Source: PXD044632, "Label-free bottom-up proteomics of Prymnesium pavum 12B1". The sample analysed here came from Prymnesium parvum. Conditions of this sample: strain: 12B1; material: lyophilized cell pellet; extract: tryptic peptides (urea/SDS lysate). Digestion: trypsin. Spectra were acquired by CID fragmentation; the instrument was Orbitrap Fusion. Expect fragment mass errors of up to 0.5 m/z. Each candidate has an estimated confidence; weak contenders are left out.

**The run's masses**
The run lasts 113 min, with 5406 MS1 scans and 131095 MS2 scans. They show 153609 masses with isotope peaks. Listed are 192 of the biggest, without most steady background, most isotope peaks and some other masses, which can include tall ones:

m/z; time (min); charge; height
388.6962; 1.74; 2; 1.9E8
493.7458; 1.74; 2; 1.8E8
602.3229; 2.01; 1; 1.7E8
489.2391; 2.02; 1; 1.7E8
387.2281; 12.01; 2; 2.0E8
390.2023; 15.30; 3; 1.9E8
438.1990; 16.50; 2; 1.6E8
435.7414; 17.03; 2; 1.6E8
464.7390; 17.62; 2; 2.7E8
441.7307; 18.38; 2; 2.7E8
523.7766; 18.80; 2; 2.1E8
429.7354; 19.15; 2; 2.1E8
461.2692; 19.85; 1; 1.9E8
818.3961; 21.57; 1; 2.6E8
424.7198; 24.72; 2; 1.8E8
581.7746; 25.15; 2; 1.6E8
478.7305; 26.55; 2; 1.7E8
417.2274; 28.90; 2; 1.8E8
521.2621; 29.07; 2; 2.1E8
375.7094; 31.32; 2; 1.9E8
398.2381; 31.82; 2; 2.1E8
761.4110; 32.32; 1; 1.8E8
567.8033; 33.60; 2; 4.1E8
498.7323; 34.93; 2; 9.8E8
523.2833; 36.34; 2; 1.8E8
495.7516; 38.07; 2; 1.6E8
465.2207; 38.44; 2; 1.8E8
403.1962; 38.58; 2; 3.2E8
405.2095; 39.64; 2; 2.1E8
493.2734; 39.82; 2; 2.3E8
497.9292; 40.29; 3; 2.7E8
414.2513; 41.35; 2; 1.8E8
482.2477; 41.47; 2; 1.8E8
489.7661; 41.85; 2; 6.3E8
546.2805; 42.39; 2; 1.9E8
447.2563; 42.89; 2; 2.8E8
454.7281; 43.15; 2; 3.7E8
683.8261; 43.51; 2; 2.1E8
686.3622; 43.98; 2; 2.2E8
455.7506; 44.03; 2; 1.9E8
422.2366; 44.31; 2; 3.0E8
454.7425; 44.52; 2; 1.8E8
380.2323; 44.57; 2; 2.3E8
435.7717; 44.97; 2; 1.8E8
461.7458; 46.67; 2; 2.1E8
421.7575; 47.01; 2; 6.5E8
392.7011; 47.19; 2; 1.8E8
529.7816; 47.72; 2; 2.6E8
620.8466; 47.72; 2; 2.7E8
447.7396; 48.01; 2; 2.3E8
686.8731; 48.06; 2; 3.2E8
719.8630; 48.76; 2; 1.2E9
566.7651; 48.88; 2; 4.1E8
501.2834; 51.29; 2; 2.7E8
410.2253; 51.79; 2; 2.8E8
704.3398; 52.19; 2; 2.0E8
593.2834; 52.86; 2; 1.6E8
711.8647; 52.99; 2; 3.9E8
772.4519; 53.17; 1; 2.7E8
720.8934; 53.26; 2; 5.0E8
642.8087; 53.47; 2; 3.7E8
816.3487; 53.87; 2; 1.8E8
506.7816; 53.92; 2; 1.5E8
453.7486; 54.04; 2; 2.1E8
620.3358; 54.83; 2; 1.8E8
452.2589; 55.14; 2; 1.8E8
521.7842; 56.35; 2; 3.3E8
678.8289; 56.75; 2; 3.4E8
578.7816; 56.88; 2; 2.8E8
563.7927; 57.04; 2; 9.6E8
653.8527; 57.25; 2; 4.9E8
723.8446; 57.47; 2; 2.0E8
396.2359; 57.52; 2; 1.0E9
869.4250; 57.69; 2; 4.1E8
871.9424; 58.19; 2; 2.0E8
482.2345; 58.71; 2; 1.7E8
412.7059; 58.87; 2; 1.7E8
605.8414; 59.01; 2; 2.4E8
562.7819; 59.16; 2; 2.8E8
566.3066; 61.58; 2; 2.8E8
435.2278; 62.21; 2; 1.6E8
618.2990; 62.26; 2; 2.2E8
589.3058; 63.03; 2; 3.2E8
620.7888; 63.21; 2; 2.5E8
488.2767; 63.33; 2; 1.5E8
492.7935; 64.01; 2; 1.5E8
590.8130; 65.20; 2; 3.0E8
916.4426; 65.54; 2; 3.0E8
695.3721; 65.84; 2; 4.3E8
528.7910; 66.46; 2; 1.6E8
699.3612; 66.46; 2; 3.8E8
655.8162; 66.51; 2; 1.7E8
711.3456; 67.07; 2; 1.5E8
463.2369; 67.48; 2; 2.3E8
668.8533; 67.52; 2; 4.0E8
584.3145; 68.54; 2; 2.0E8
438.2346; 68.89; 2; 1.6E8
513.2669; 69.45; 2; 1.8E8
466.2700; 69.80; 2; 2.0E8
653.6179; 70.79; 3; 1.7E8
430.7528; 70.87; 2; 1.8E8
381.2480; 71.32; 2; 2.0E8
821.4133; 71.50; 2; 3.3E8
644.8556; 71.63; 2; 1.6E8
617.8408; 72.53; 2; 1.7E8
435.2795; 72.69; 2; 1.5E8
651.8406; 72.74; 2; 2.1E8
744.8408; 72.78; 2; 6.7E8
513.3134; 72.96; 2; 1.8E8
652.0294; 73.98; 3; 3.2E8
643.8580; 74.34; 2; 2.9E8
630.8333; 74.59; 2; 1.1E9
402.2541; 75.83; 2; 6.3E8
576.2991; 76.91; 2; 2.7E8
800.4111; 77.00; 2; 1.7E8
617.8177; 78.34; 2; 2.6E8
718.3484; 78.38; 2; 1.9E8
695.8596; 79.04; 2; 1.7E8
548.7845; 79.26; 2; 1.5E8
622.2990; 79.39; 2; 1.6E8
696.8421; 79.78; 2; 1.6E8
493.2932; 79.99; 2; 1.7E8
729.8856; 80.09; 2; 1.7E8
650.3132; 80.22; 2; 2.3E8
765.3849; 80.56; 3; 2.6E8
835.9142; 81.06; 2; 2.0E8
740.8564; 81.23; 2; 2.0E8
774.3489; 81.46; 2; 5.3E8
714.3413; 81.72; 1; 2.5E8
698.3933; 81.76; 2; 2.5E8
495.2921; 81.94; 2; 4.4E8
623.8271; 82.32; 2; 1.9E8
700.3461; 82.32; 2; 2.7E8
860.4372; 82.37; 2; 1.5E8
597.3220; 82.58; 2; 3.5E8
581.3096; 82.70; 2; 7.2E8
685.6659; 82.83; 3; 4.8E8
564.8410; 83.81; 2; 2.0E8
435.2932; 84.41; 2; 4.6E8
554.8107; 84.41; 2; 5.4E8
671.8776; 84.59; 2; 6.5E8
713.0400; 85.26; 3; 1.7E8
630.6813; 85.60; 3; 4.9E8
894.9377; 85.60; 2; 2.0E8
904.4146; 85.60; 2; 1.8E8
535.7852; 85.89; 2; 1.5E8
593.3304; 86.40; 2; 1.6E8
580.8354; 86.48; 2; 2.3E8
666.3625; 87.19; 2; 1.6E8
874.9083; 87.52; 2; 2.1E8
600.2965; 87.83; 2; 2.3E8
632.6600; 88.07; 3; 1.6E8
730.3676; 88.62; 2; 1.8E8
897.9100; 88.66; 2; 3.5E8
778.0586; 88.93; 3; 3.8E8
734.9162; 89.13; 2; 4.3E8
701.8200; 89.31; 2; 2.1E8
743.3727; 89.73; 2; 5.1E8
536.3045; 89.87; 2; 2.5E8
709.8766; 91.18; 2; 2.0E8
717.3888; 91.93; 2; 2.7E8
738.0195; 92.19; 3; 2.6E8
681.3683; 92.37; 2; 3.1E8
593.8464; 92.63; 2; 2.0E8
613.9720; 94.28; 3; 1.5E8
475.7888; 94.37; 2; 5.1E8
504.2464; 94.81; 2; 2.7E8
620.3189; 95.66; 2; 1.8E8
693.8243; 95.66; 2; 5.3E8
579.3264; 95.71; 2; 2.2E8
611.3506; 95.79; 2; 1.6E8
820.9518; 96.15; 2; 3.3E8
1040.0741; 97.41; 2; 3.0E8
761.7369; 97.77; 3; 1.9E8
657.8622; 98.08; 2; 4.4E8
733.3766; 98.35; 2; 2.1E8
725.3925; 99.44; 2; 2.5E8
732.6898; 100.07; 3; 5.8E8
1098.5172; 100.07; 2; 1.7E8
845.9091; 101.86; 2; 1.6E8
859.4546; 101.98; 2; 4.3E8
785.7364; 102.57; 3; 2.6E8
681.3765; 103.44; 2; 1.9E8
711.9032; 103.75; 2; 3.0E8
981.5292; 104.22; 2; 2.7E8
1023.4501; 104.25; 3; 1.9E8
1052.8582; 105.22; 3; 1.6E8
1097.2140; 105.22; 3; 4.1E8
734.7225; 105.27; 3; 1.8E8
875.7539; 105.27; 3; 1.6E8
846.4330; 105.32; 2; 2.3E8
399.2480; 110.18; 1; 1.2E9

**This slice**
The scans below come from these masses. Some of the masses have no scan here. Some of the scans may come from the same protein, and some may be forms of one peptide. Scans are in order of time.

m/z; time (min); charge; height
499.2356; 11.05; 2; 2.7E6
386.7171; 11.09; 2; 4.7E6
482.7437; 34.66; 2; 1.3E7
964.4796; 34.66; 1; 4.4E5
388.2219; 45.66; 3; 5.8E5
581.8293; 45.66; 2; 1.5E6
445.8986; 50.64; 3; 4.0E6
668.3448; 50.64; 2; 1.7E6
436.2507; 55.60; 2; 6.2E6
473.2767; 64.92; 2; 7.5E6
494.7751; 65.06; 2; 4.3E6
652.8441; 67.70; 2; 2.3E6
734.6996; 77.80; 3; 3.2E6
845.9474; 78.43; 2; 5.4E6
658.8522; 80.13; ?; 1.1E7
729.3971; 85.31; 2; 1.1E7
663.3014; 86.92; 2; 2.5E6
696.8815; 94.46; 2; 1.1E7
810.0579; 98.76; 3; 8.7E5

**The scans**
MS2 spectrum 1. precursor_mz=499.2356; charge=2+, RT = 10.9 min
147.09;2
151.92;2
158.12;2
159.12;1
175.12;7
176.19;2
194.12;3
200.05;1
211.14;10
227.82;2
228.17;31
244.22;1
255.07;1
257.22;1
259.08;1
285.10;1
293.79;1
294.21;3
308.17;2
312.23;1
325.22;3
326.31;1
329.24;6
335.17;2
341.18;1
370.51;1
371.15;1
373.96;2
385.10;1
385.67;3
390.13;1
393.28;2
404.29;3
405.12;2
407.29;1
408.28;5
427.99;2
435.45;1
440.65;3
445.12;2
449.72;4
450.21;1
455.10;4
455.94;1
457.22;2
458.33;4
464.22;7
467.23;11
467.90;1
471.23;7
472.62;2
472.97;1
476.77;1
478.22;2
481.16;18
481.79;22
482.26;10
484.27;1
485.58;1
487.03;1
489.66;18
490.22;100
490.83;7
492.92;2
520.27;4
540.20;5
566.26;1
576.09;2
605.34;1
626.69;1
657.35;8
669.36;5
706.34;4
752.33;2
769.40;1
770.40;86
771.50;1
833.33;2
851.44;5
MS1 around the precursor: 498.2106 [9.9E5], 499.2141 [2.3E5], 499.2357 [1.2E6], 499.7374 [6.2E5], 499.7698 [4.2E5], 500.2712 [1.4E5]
Proposed sequence: VQTEM(ox)VM(ox)K (prob. 99%)
Source protein: V-type proton ATPase proteolipid subunit (AB1Y20_011020, A0AB34INF1)
Peak annotations:
ion	m/z
b2-NH3	211.14
b2	228.17
y2	294.21
b3	329.24
y7^2	449.72
b4	458.33
precursor-H2O^2	490.22
y5	669.36
y6-H2O	752.33
y6	770.40
y6 M+1	771.50
b7	851.44

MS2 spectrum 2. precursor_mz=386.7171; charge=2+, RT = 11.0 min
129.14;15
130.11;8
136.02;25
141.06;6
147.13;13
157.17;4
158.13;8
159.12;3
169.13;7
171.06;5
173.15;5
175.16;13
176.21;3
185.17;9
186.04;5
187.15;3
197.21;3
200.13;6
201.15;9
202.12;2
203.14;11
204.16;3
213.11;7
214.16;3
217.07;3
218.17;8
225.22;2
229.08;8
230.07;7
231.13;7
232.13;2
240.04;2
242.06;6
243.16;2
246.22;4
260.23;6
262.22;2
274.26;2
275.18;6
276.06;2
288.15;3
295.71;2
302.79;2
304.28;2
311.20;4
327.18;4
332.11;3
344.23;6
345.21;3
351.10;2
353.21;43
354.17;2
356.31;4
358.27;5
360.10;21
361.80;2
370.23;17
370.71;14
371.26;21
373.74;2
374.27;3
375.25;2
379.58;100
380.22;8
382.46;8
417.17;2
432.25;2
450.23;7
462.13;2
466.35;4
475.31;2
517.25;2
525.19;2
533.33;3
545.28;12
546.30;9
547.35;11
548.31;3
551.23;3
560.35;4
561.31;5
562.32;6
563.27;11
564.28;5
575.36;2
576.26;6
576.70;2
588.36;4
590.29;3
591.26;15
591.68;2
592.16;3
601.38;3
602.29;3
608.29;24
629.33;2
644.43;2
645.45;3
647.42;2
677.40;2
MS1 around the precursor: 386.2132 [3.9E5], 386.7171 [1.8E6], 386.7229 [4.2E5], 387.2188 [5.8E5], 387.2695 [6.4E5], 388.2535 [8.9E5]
Proposed sequence: AIAAAEAR (prob. 80%)
Peak annotations:
ion	m/z
y1	175.16
b2	185.17
y2	246.22
b4	327.18
b5-H2O	380.22
y5	517.25
y6	588.36

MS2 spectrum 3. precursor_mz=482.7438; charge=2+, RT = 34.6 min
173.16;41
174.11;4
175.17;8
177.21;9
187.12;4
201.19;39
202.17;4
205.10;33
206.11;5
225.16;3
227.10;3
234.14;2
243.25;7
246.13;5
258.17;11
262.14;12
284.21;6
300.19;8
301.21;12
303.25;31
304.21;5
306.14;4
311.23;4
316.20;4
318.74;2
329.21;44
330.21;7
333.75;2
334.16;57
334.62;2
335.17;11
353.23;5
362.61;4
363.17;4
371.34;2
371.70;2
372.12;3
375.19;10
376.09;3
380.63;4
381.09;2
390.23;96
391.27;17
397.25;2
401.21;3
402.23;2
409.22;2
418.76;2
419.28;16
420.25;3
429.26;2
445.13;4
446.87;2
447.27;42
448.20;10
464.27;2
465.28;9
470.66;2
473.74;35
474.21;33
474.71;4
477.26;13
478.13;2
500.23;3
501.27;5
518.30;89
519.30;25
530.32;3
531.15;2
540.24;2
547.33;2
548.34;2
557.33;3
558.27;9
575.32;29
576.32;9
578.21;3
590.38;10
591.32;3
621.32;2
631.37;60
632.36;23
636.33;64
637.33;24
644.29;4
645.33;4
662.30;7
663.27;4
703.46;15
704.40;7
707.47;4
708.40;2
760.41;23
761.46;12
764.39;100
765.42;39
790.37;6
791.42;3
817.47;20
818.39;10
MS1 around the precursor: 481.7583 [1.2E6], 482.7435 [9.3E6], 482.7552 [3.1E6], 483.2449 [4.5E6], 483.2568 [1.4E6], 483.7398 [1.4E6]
Proposed sequence: FGELQSGAR (prob. 99%)
Source protein: Diaminopimelate decarboxylase (AB1Y20_009082, A0AB34K3T7)
Peak annotations:
ion	m/z
y1	175.17
a2	177.21
b2-H2O	187.12
b2	205.10
y2	246.13
y3	303.25
a3	306.14
b3	334.16
y4	390.23
y4 M+1	391.27
a4	419.28
b4-H2O	429.26
b4	447.27
b4 M+1	448.20
precursor-H2O^2	473.74
y5-H2O	500.23
y5-NH3	501.27
y5	518.30
y5 M+1	519.30
a5	547.33
b5-H2O	557.33
b5-NH3	558.27
b5	575.32
b5 M+1	576.32
y6	631.37
y6 M+1	632.36
b6-H2O	644.29
b6-NH3	645.33
b6	662.30
b6 M+1	663.27
y7	760.41
y7 M+1	761.46
b8	790.37
b8 M+1	791.42
y8	817.47
y8 M+1	818.39

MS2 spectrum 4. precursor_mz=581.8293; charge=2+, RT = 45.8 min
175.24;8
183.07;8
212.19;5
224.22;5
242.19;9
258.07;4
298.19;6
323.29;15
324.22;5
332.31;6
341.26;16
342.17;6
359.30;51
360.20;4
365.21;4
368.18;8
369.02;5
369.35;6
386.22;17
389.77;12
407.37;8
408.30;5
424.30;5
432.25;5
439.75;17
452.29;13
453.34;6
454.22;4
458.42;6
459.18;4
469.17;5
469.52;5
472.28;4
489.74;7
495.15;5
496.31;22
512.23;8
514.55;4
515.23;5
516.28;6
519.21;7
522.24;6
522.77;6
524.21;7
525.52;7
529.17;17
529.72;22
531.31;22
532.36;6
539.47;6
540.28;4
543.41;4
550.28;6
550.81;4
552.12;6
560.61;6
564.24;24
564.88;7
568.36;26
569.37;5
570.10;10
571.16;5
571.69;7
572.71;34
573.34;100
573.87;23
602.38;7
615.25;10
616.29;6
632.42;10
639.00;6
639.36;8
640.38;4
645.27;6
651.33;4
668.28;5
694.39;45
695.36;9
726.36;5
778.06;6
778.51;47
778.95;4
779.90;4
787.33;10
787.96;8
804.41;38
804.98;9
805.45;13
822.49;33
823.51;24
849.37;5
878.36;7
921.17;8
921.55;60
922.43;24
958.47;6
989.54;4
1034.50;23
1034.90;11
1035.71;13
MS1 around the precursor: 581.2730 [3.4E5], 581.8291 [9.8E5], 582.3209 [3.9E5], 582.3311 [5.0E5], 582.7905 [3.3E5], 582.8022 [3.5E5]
Proposed sequence: KLVQYGDLAR (prob. 99%)
Source protein: Uncharacterized protein (AB1Y20_020027, A0AB34JTE3)
Peak annotations:
ion	m/z
y1	175.24
b2-H2O	224.22
b2	242.19
b3-H2O	323.29
b3	341.26
y3	359.30
y3 M+1	360.20
b4-NH3	452.29
y5	531.31
y5 M+1	532.36
precursor-H2O^2	572.71
b5	632.42
y6	694.39
y6 M+1	695.36
b7	804.41
y7	822.49
y8	921.55
y8 M+1	922.43
y9	1034.50

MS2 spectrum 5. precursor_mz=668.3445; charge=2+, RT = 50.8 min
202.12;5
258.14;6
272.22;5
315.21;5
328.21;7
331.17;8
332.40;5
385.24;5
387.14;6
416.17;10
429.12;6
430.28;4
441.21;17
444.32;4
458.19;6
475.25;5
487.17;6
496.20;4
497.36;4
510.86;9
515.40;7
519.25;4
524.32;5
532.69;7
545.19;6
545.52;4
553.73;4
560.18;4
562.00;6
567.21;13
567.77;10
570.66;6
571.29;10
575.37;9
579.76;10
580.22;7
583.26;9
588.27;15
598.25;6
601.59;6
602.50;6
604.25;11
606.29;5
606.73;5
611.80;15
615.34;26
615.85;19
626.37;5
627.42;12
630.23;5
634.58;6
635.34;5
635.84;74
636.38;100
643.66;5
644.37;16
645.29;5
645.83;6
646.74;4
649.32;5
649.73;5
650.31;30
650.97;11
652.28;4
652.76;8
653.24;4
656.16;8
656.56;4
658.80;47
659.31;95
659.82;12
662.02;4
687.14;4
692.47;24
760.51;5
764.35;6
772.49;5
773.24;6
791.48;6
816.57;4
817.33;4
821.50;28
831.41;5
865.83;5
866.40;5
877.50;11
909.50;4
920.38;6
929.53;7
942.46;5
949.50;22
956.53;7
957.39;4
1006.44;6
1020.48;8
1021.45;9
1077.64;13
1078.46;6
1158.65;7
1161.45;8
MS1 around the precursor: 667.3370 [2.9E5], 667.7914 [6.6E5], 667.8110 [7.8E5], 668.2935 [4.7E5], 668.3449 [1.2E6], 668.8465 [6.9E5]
Proposed sequence: LGTDKEFEIQR (prob. 99%)
Source protein: Uncharacterized protein (AB1Y20_020027, A0AB34JTE3)
Peak annotations:
ion	m/z
b3	272.22
b4	387.14
y3	416.17
b5	515.40
y4	545.52
y9^2	583.26
y10^2	611.80
b6-H2O	626.37
b6-NH3	627.42
b6	644.37
b6 M+1	645.29
precursor-H2O^2	659.31
y5	692.47
b7	791.48
y6	821.50
b8	920.38
y7	949.50

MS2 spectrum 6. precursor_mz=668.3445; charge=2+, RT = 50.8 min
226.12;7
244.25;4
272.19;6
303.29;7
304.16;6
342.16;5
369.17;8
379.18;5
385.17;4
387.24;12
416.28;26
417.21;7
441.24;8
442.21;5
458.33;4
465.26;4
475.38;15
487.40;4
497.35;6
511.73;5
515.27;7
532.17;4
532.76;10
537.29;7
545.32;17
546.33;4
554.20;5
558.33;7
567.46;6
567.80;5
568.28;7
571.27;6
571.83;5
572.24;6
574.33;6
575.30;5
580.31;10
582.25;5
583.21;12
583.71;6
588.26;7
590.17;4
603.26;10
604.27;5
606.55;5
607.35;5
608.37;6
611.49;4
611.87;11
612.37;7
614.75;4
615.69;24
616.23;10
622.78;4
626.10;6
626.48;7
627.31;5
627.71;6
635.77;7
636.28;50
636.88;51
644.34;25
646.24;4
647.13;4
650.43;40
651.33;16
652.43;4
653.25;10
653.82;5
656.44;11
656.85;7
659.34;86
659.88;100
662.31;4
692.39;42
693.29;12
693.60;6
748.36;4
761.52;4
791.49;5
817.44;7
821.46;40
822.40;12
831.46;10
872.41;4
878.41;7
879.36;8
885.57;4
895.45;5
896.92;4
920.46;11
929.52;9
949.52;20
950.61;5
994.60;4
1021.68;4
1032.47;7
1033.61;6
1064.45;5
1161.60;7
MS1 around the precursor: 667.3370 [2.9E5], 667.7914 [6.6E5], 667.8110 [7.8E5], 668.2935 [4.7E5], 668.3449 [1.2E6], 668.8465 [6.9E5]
The same precursor as scan 5 and at about the same time. The peaks in common include scan 5's b8, y3, y4, y5, y6, y7, y9^2 and y10^2.
Proposed sequence: LGTDKEFEIQR (prob. 99%)
Source protein: Uncharacterized protein (AB1Y20_020027, A0AB34JTE3)
Peak annotations:
ion	m/z
a3	244.25
b3	272.19
y2	303.29
b4-H2O	369.17
b4	387.24
y3	416.28
y3 M+1	417.21
y7^2	475.38
b5-H2O	497.35
b5	515.27
y8^2	532.76
y4	545.32
y4 M+1	546.33
y9^2	583.21
y10^2	611.87
b6	644.34
precursor-H2O^2	659.34
y5	692.39
y5 M+1	693.29
b7	791.49
y6	821.46
y6 M+1	822.40
b8	920.46
y7	949.52
y7 M+1	950.61
b10	1161.60

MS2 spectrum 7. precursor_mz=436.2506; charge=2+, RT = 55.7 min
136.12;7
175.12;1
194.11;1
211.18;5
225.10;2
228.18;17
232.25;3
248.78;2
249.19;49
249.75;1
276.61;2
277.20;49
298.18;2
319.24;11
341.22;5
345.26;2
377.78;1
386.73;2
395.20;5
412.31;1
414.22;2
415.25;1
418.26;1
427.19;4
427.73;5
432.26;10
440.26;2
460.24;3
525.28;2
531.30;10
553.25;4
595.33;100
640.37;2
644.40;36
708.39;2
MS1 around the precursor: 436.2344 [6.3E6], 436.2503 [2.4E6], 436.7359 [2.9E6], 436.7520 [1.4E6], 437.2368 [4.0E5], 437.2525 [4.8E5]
Proposed sequence: VQLADLGR (prob. 99%)
Source protein: Uncharacterized protein (AB1Y20_020027, A0AB34JTE3)
Peak annotations:
ion	m/z
y1	175.12
b2-NH3	211.18
b2	228.18
y2	232.25
b3	341.22
y3	345.26
b4-NH3	395.20
b4	412.31
precursor-H2O^2	427.19
y4	460.24
y5	531.30
b6	640.37
y6	644.40

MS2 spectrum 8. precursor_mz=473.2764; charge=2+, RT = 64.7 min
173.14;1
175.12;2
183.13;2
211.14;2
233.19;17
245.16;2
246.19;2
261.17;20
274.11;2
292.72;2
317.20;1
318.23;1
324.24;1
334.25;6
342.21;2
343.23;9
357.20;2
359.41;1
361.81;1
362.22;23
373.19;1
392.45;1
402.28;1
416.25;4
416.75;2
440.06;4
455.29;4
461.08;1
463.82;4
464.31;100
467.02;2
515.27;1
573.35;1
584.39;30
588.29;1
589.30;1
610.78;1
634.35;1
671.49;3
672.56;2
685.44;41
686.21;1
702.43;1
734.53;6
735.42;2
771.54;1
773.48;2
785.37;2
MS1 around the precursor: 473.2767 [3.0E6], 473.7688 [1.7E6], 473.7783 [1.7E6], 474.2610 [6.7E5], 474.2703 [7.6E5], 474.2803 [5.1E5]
Proposed sequence: FLTPQLAR (prob. 75%)
Source protein: Diaminopimelate decarboxylase (AB1Y20_009082, A0AB34K3T7), if the peptide is right
Peak annotations:
ion	m/z
y1	175.12
a2	233.19
b2	261.17
y5^2	292.72
a3	334.25
y6^2	343.23
b3	362.22
precursor-H2O^2	464.31
y5	584.39
y6	685.44

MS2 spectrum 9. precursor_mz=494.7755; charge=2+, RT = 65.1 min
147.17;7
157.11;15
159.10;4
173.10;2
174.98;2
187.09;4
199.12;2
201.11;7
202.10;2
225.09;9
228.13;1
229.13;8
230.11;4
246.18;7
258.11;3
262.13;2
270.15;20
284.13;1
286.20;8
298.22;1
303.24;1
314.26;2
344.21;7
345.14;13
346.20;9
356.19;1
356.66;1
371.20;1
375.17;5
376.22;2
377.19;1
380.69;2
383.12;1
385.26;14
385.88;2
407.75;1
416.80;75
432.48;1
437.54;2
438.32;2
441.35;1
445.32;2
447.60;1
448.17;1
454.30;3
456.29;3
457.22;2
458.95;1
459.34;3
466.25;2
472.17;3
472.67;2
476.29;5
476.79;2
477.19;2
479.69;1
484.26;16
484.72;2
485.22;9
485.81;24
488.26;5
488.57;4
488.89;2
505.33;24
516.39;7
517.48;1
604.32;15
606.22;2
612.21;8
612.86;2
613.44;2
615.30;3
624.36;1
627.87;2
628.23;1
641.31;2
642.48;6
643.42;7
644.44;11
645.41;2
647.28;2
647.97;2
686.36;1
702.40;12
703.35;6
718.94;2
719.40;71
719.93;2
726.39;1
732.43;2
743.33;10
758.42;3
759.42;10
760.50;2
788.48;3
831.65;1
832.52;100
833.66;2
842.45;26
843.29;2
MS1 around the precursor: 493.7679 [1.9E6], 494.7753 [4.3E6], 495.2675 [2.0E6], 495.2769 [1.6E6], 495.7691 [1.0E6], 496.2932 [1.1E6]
Proposed sequence: GVIDVC(cam)VVK (prob. 99%)
Source protein: Uncharacterized protein (AB1Y20_020027, A0AB34JTE3)
Peak annotations:
ion	m/z
y1	147.17
b2	157.11
y2-NH3	229.13
y2	246.18
b3	270.15
y3	345.14
b4	385.26
y7^2	416.80
a5	456.29
b5	484.26
precursor-H2O^2	485.81
y4-NH3	488.26
y4	505.33
y5	604.32
b6	644.44
b6 M+1	645.41
y6-NH3	702.40
y6-NH3 M+1	703.35
y6	719.40
b7	743.33
y7	832.52
y7 M+1	833.66
b8	842.45
b8 M+1	843.29

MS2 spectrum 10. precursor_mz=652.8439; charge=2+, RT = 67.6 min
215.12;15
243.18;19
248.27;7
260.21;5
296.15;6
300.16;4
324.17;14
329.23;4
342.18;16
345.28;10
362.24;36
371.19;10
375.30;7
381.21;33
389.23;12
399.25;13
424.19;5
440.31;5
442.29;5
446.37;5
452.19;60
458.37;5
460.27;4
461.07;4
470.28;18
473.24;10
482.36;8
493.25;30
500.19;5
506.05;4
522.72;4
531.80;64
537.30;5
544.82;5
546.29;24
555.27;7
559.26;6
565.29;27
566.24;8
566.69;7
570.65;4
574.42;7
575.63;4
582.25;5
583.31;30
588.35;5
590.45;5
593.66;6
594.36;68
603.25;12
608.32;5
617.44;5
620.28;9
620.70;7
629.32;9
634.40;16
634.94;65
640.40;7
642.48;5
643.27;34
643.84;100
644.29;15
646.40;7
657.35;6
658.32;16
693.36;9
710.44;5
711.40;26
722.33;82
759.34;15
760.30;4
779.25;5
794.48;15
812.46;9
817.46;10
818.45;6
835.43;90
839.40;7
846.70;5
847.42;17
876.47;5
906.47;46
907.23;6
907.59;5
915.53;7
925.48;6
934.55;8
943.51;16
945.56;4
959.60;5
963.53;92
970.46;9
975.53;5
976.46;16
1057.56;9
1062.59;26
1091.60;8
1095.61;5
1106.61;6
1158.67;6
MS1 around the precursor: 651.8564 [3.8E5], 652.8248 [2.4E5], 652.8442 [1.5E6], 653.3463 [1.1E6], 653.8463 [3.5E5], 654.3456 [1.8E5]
Proposed sequence: ELVGALQTMNTK (prob. 99%)
Source protein: legumain (AB1Y20_009261, A0AB34K1L1)
Peak annotations:
ion	m/z
a2	215.12
b2	243.18
y2	248.27
b3-H2O	324.17
b3	342.18
y3-NH3	345.28
y3	362.24
a4	371.19
b4-H2O	381.21
b4	399.25
a5	442.29
b5-H2O	452.19
b5	470.28
y4	493.25
y10^2	531.80
b6-H2O	565.29
b6-H2O M+1	566.24
b6	583.31
y11^2	588.35
y5	594.36
precursor-H2O^2	643.84
b7-H2O	693.36
b7	711.40
y6	722.33
b8-H2O	794.48
b8	812.46
y7-H2O	817.46
y7	835.43
y8	906.47
a9	915.53
b9-H2O	925.48
b9	943.51
y9-H2O	945.56
y9	963.53
b10	1057.56
y10	1062.59

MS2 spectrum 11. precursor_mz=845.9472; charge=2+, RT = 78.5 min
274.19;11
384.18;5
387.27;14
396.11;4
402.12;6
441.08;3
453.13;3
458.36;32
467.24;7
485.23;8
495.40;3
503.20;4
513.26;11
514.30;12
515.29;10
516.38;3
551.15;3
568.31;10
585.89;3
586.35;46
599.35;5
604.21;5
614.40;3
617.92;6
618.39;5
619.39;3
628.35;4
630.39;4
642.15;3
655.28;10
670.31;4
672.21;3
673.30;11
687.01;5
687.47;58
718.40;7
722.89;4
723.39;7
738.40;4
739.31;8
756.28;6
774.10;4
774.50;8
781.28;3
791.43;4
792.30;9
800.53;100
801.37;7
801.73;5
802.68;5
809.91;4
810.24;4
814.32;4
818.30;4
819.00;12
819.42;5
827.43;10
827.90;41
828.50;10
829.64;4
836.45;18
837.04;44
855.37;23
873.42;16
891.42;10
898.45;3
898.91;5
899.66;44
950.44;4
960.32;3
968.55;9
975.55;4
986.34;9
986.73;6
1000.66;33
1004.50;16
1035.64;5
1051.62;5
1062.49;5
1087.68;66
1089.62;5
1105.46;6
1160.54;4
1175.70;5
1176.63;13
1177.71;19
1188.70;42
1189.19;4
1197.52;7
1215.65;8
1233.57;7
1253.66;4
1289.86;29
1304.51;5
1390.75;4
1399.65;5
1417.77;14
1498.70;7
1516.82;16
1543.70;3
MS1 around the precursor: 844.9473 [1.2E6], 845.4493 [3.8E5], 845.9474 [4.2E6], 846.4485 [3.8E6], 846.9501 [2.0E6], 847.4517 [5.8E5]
Proposed sequence: AGDGTTTSTVLTQAIVR (prob. 99%)
Source protein: Uncharacterized protein (AB1Y20_020027, A0AB34JTE3)
Peak annotations:
ion	m/z
y2	274.19
b5-H2O	384.18
y3	387.27
b5	402.12
y4	458.36
b6-H2O	485.23
b6	503.20
y5-H2O	568.31
y5	586.35
b7	604.21
b8-H2O	673.30
y6	687.47
b9-H2O	774.50
b9	792.30
y7	800.53
y7 M+1	801.37
precursor-H2O^2	837.04
b10-H2O	873.42
b10	891.42
y8	899.66
y9	1000.66
b11	1004.50
y10	1087.68
y11	1188.70
b13-H2O	1215.65
b13	1233.57
y12	1289.86
y13	1390.75
b15-H2O	1399.65
b15	1417.77
b16	1516.82

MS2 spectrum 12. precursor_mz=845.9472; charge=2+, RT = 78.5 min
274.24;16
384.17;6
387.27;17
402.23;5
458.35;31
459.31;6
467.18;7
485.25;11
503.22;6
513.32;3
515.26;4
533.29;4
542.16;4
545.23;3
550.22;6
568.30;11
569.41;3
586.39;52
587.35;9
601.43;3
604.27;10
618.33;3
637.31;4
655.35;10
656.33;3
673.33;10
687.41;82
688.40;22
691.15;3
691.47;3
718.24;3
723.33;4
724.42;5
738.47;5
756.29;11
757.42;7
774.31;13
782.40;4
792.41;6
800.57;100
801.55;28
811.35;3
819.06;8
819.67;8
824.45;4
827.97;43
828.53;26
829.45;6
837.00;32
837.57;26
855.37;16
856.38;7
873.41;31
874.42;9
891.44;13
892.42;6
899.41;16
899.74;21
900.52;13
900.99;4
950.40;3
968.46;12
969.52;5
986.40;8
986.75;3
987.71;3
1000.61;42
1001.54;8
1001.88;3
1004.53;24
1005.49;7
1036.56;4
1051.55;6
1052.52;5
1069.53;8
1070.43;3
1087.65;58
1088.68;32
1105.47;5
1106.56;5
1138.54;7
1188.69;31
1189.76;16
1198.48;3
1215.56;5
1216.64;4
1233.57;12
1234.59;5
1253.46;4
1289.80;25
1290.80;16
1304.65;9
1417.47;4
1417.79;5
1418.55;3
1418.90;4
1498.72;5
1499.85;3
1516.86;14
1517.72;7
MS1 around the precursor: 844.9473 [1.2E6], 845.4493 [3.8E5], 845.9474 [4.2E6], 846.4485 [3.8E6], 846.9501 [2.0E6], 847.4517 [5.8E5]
Same precursor as scan 11 and at about the same time. Recurring here: that scan's y5, y6, y7, y8, y9, y10, y11 and y12.
Proposed sequence: AGDGTTTSTVLTQAIVR (prob. 99%)
Source protein: Uncharacterized protein (AB1Y20_020027, A0AB34JTE3)
Peak annotations:
ion	m/z
y2	274.24
b5-H2O	384.17
y3	387.27
b5	402.23
y4	458.35
y4 M+1	459.31
b6-H2O	485.25
b6	503.22
y5-H2O	568.30
y5	586.39
y5 M+1	587.35
b7	604.27
b8-H2O	673.33
y6	687.41
y6 M+1	688.40
b8	691.47
y14^2	724.42
b9-H2O	774.31
b9	792.41
y7	800.57
y7 M+1	801.55
precursor-H2O^2	837.00
b10-H2O	873.41
b10-H2O M+1	874.42
b10	891.44
b10 M+1	892.42
y8	899.74
y9	1000.61
y9 M+1	1001.54
b11	1004.53
b11 M+1	1005.49
y10	1087.65
y10 M+1	1088.68
b12	1105.47
y11	1188.69
y11 M+1	1189.76
b13-H2O	1215.56
b13	1233.57
b13 M+1	1234.59
y12	1289.80
y12 M+1	1290.80
b14	1304.65
b15	1417.79
b16-H2O	1498.72
b16	1516.86
b16 M+1	1517.72

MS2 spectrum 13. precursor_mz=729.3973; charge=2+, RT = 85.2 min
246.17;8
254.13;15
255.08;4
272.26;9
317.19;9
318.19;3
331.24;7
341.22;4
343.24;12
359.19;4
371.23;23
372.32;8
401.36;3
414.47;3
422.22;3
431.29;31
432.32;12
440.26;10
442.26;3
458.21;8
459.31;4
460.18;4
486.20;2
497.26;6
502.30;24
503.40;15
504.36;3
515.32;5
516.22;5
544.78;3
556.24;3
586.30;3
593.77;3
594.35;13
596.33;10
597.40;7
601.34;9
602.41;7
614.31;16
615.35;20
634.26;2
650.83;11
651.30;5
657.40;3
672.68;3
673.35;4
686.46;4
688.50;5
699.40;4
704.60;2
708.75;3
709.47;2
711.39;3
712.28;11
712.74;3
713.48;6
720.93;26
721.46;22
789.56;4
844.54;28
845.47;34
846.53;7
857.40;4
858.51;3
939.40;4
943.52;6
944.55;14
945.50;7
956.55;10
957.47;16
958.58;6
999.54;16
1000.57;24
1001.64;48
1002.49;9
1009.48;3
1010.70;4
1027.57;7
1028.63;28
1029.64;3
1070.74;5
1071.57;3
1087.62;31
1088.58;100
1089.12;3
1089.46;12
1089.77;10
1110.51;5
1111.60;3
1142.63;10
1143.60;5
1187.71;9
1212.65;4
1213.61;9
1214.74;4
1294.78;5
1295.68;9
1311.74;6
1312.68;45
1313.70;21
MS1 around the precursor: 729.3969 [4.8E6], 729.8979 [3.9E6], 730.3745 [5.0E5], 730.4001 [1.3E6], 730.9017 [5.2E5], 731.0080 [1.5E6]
Proposed sequence: ASLVSGVDQVANAVK (prob. 99%)
Source protein: Uncharacterized protein (AB1Y20_020027, A0AB34JTE3)
Peak annotations:
ion	m/z
y2	246.17
b3-H2O	254.13
b3	272.26
y3	317.19
a4	343.24
b4	371.23
b4 M+1	372.32
y4	431.29
y4 M+1	432.32
b5-H2O	440.26
b5	458.21
b6-H2O	497.26
y5	502.30
b6	515.32
b7-H2O	596.33
y6	601.34
b7	614.31
y8	844.54
b9	857.40
b10-NH3	939.40
y9	943.52
b10	956.55
a11	999.54
y10	1000.57
b11-H2O	1009.48
b11	1027.57
y11	1087.62
b13	1212.65
b14-NH3	1294.78
b14	1311.74

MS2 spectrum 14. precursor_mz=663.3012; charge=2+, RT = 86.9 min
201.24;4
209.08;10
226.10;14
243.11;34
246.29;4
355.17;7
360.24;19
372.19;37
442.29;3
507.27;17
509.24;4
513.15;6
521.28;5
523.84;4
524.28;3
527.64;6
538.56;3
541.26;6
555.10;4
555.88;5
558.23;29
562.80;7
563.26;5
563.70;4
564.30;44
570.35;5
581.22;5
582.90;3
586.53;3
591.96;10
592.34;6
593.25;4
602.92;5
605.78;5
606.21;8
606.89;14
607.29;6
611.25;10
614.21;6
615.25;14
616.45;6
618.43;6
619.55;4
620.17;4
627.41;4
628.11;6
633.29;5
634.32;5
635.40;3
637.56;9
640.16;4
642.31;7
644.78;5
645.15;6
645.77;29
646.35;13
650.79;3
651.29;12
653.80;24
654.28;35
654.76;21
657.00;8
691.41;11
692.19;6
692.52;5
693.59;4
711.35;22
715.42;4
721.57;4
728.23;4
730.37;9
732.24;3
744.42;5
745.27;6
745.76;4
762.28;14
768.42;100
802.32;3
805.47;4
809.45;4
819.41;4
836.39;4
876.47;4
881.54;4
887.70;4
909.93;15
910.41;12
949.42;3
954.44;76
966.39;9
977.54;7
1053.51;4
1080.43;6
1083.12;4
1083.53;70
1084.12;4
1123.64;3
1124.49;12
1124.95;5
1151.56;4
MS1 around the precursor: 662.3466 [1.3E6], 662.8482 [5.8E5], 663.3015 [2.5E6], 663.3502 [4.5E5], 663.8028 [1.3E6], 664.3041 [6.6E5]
Proposed sequence: NQEWGFGFNAR (prob. 99%)
Source protein: Uncharacterized protein (AB1Y20_020027, A0AB34JTE3)
Peak annotations:
ion	m/z
b2-NH3	226.10
b2	243.11
y2	246.29
b3-NH3	355.17
y3	360.24
b3	372.19
y4	507.27
b4-NH3	541.26
b4	558.23
y5	564.30
y10^2	606.21
b5	615.25
b5 M+1	616.45
precursor-H2O^2	654.28
y6	711.35
b6-NH3	745.27
b6	762.28
y7	768.42
b7-NH3	802.32
b7	819.41
b8-NH3	949.42
y8	954.44
b8	966.39
b9	1080.43
y9	1083.53
b10	1151.56

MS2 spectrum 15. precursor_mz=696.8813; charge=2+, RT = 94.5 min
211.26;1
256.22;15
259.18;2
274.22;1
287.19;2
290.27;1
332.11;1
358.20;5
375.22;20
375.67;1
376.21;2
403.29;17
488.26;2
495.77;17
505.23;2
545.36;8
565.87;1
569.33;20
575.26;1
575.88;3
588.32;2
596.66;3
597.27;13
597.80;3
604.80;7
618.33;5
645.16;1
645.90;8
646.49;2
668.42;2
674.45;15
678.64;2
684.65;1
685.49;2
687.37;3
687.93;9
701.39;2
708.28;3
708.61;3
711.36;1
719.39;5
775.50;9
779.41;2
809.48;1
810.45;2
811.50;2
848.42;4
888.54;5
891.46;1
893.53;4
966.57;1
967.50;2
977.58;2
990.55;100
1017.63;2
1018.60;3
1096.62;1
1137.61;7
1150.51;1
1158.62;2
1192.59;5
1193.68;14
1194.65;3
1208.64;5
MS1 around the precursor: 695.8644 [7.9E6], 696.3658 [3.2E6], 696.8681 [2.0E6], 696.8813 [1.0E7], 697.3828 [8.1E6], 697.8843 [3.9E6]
Proposed sequence: ALAFPNAYGLTVR (prob. 99%)
Source protein: Diaminopimelate decarboxylase (AB1Y20_009082, A0AB34K3T7)
Peak annotations:
ion	m/z
b3	256.22
y2	274.22
y3-NH3	358.20
y3	375.22
b4	403.29
y9^2	495.77
y5	545.36
y10^2	569.33
b6-NH3	597.27
y11^2	604.80
b7	685.49
precursor-H2O^2	687.93
y6	708.28
b8	848.42
b9-NH3	888.54
y8	893.53
y9	990.55
b10	1018.60
y10	1137.61
y11	1208.64

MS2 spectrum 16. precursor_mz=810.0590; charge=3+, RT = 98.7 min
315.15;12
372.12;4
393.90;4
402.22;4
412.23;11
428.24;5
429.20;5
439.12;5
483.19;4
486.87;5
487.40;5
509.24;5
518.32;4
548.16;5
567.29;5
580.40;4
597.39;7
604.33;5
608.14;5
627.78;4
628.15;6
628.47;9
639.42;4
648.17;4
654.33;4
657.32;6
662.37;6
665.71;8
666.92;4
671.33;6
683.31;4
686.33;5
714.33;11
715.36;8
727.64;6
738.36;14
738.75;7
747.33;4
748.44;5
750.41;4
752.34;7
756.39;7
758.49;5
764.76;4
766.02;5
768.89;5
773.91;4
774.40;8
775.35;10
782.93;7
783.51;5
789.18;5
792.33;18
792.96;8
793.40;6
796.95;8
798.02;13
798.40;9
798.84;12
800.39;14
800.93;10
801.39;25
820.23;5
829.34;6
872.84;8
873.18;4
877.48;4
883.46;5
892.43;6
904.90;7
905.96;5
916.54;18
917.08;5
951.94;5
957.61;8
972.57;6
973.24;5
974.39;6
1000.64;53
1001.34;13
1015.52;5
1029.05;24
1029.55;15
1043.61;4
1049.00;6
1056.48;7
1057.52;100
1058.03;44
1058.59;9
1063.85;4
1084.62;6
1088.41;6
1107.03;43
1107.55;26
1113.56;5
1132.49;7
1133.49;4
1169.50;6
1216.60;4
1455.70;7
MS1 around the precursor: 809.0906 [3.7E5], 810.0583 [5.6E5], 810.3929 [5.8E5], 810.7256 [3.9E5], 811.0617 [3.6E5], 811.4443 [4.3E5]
Proposed sequence: TNVGGPASSFGIWHELM(ox)PEVQR (prob. 98%)
Source protein: Diaminopimelate decarboxylase (AB1Y20_009082, A0AB34K3T7)
Peak annotations:
ion	m/z
b3	315.15
b4	372.12
y3	402.22
b5-NH3	412.23
b5	429.20
b7	597.39
y5	628.47
y20^3	738.36
y6	775.35
y15^2	916.54
y16^2	951.94
y17^2	1000.64
y18^2	1029.05
y19^2	1057.52
b12	1088.41
y20^2	1107.03

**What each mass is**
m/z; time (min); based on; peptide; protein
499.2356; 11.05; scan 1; VQTEM(ox)VM(ox)K; V-type proton ATPase proteolipid subunit (A0AB34INF1)
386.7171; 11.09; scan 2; AIAAAEAR (uncertain); -
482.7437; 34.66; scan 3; FGELQSGAR; Diaminopimelate decarboxylase (A0AB34K3T7)
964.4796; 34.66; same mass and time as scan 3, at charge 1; FGELQSGAR; Diaminopimelate decarboxylase (A0AB34K3T7)
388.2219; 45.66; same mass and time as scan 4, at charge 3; KLVQYGDLAR; Uncharacterized protein (A0AB34JTE3)
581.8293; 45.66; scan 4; KLVQYGDLAR; Uncharacterized protein (A0AB34JTE3)
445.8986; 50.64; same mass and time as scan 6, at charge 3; LGTDKEFEIQR; Uncharacterized protein (A0AB34JTE3)
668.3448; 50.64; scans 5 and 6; LGTDKEFEIQR; Uncharacterized protein (A0AB34JTE3)
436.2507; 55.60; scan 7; VQLADLGR; Uncharacterized protein (A0AB34JTE3)
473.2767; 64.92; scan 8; FLTPQLAR (uncertain); Diaminopimelate decarboxylase (A0AB34K3T7), if the peptide is right
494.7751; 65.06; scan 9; GVIDVC(cam)VVK; Uncharacterized protein (A0AB34JTE3)
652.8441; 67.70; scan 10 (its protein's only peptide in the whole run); ELVGALQTMNTK; legumain (A0AB34K1L1) (rests on one peptide)
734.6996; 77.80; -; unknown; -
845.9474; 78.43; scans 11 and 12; AGDGTTTSTVLTQAIVR; Uncharacterized protein (A0AB34JTE3)
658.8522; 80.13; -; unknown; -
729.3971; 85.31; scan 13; ASLVSGVDQVANAVK; Uncharacterized protein (A0AB34JTE3)
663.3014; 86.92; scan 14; NQEWGFGFNAR; Uncharacterized protein (A0AB34JTE3)
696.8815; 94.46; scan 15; ALAFPNAYGLTVR; Diaminopimelate decarboxylase (A0AB34K3T7)
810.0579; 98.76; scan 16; TNVGGPASSFGIWHELM(ox)PEVQR; Diaminopimelate decarboxylase (A0AB34K3T7)

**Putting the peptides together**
- Scans 3, 15 and 16: 3 peptides of Diaminopimelate decarboxylase (AB1Y20_009082, A0AB34K3T7). These scans cover residues 80-92, 167-175 and 195-216 of its 467 residues. Scan 8 may belong here too.
- Scans 4, 5, 6, 7, 9, 11, 12, 13 and 14: 7 peptides of Uncharacterized protein (AB1Y20_020027, A0AB34JTE3). These scans cover residues 35-59, 116-132, 299-307, 342-349, 387-397 and 506-516 of its 584 residues.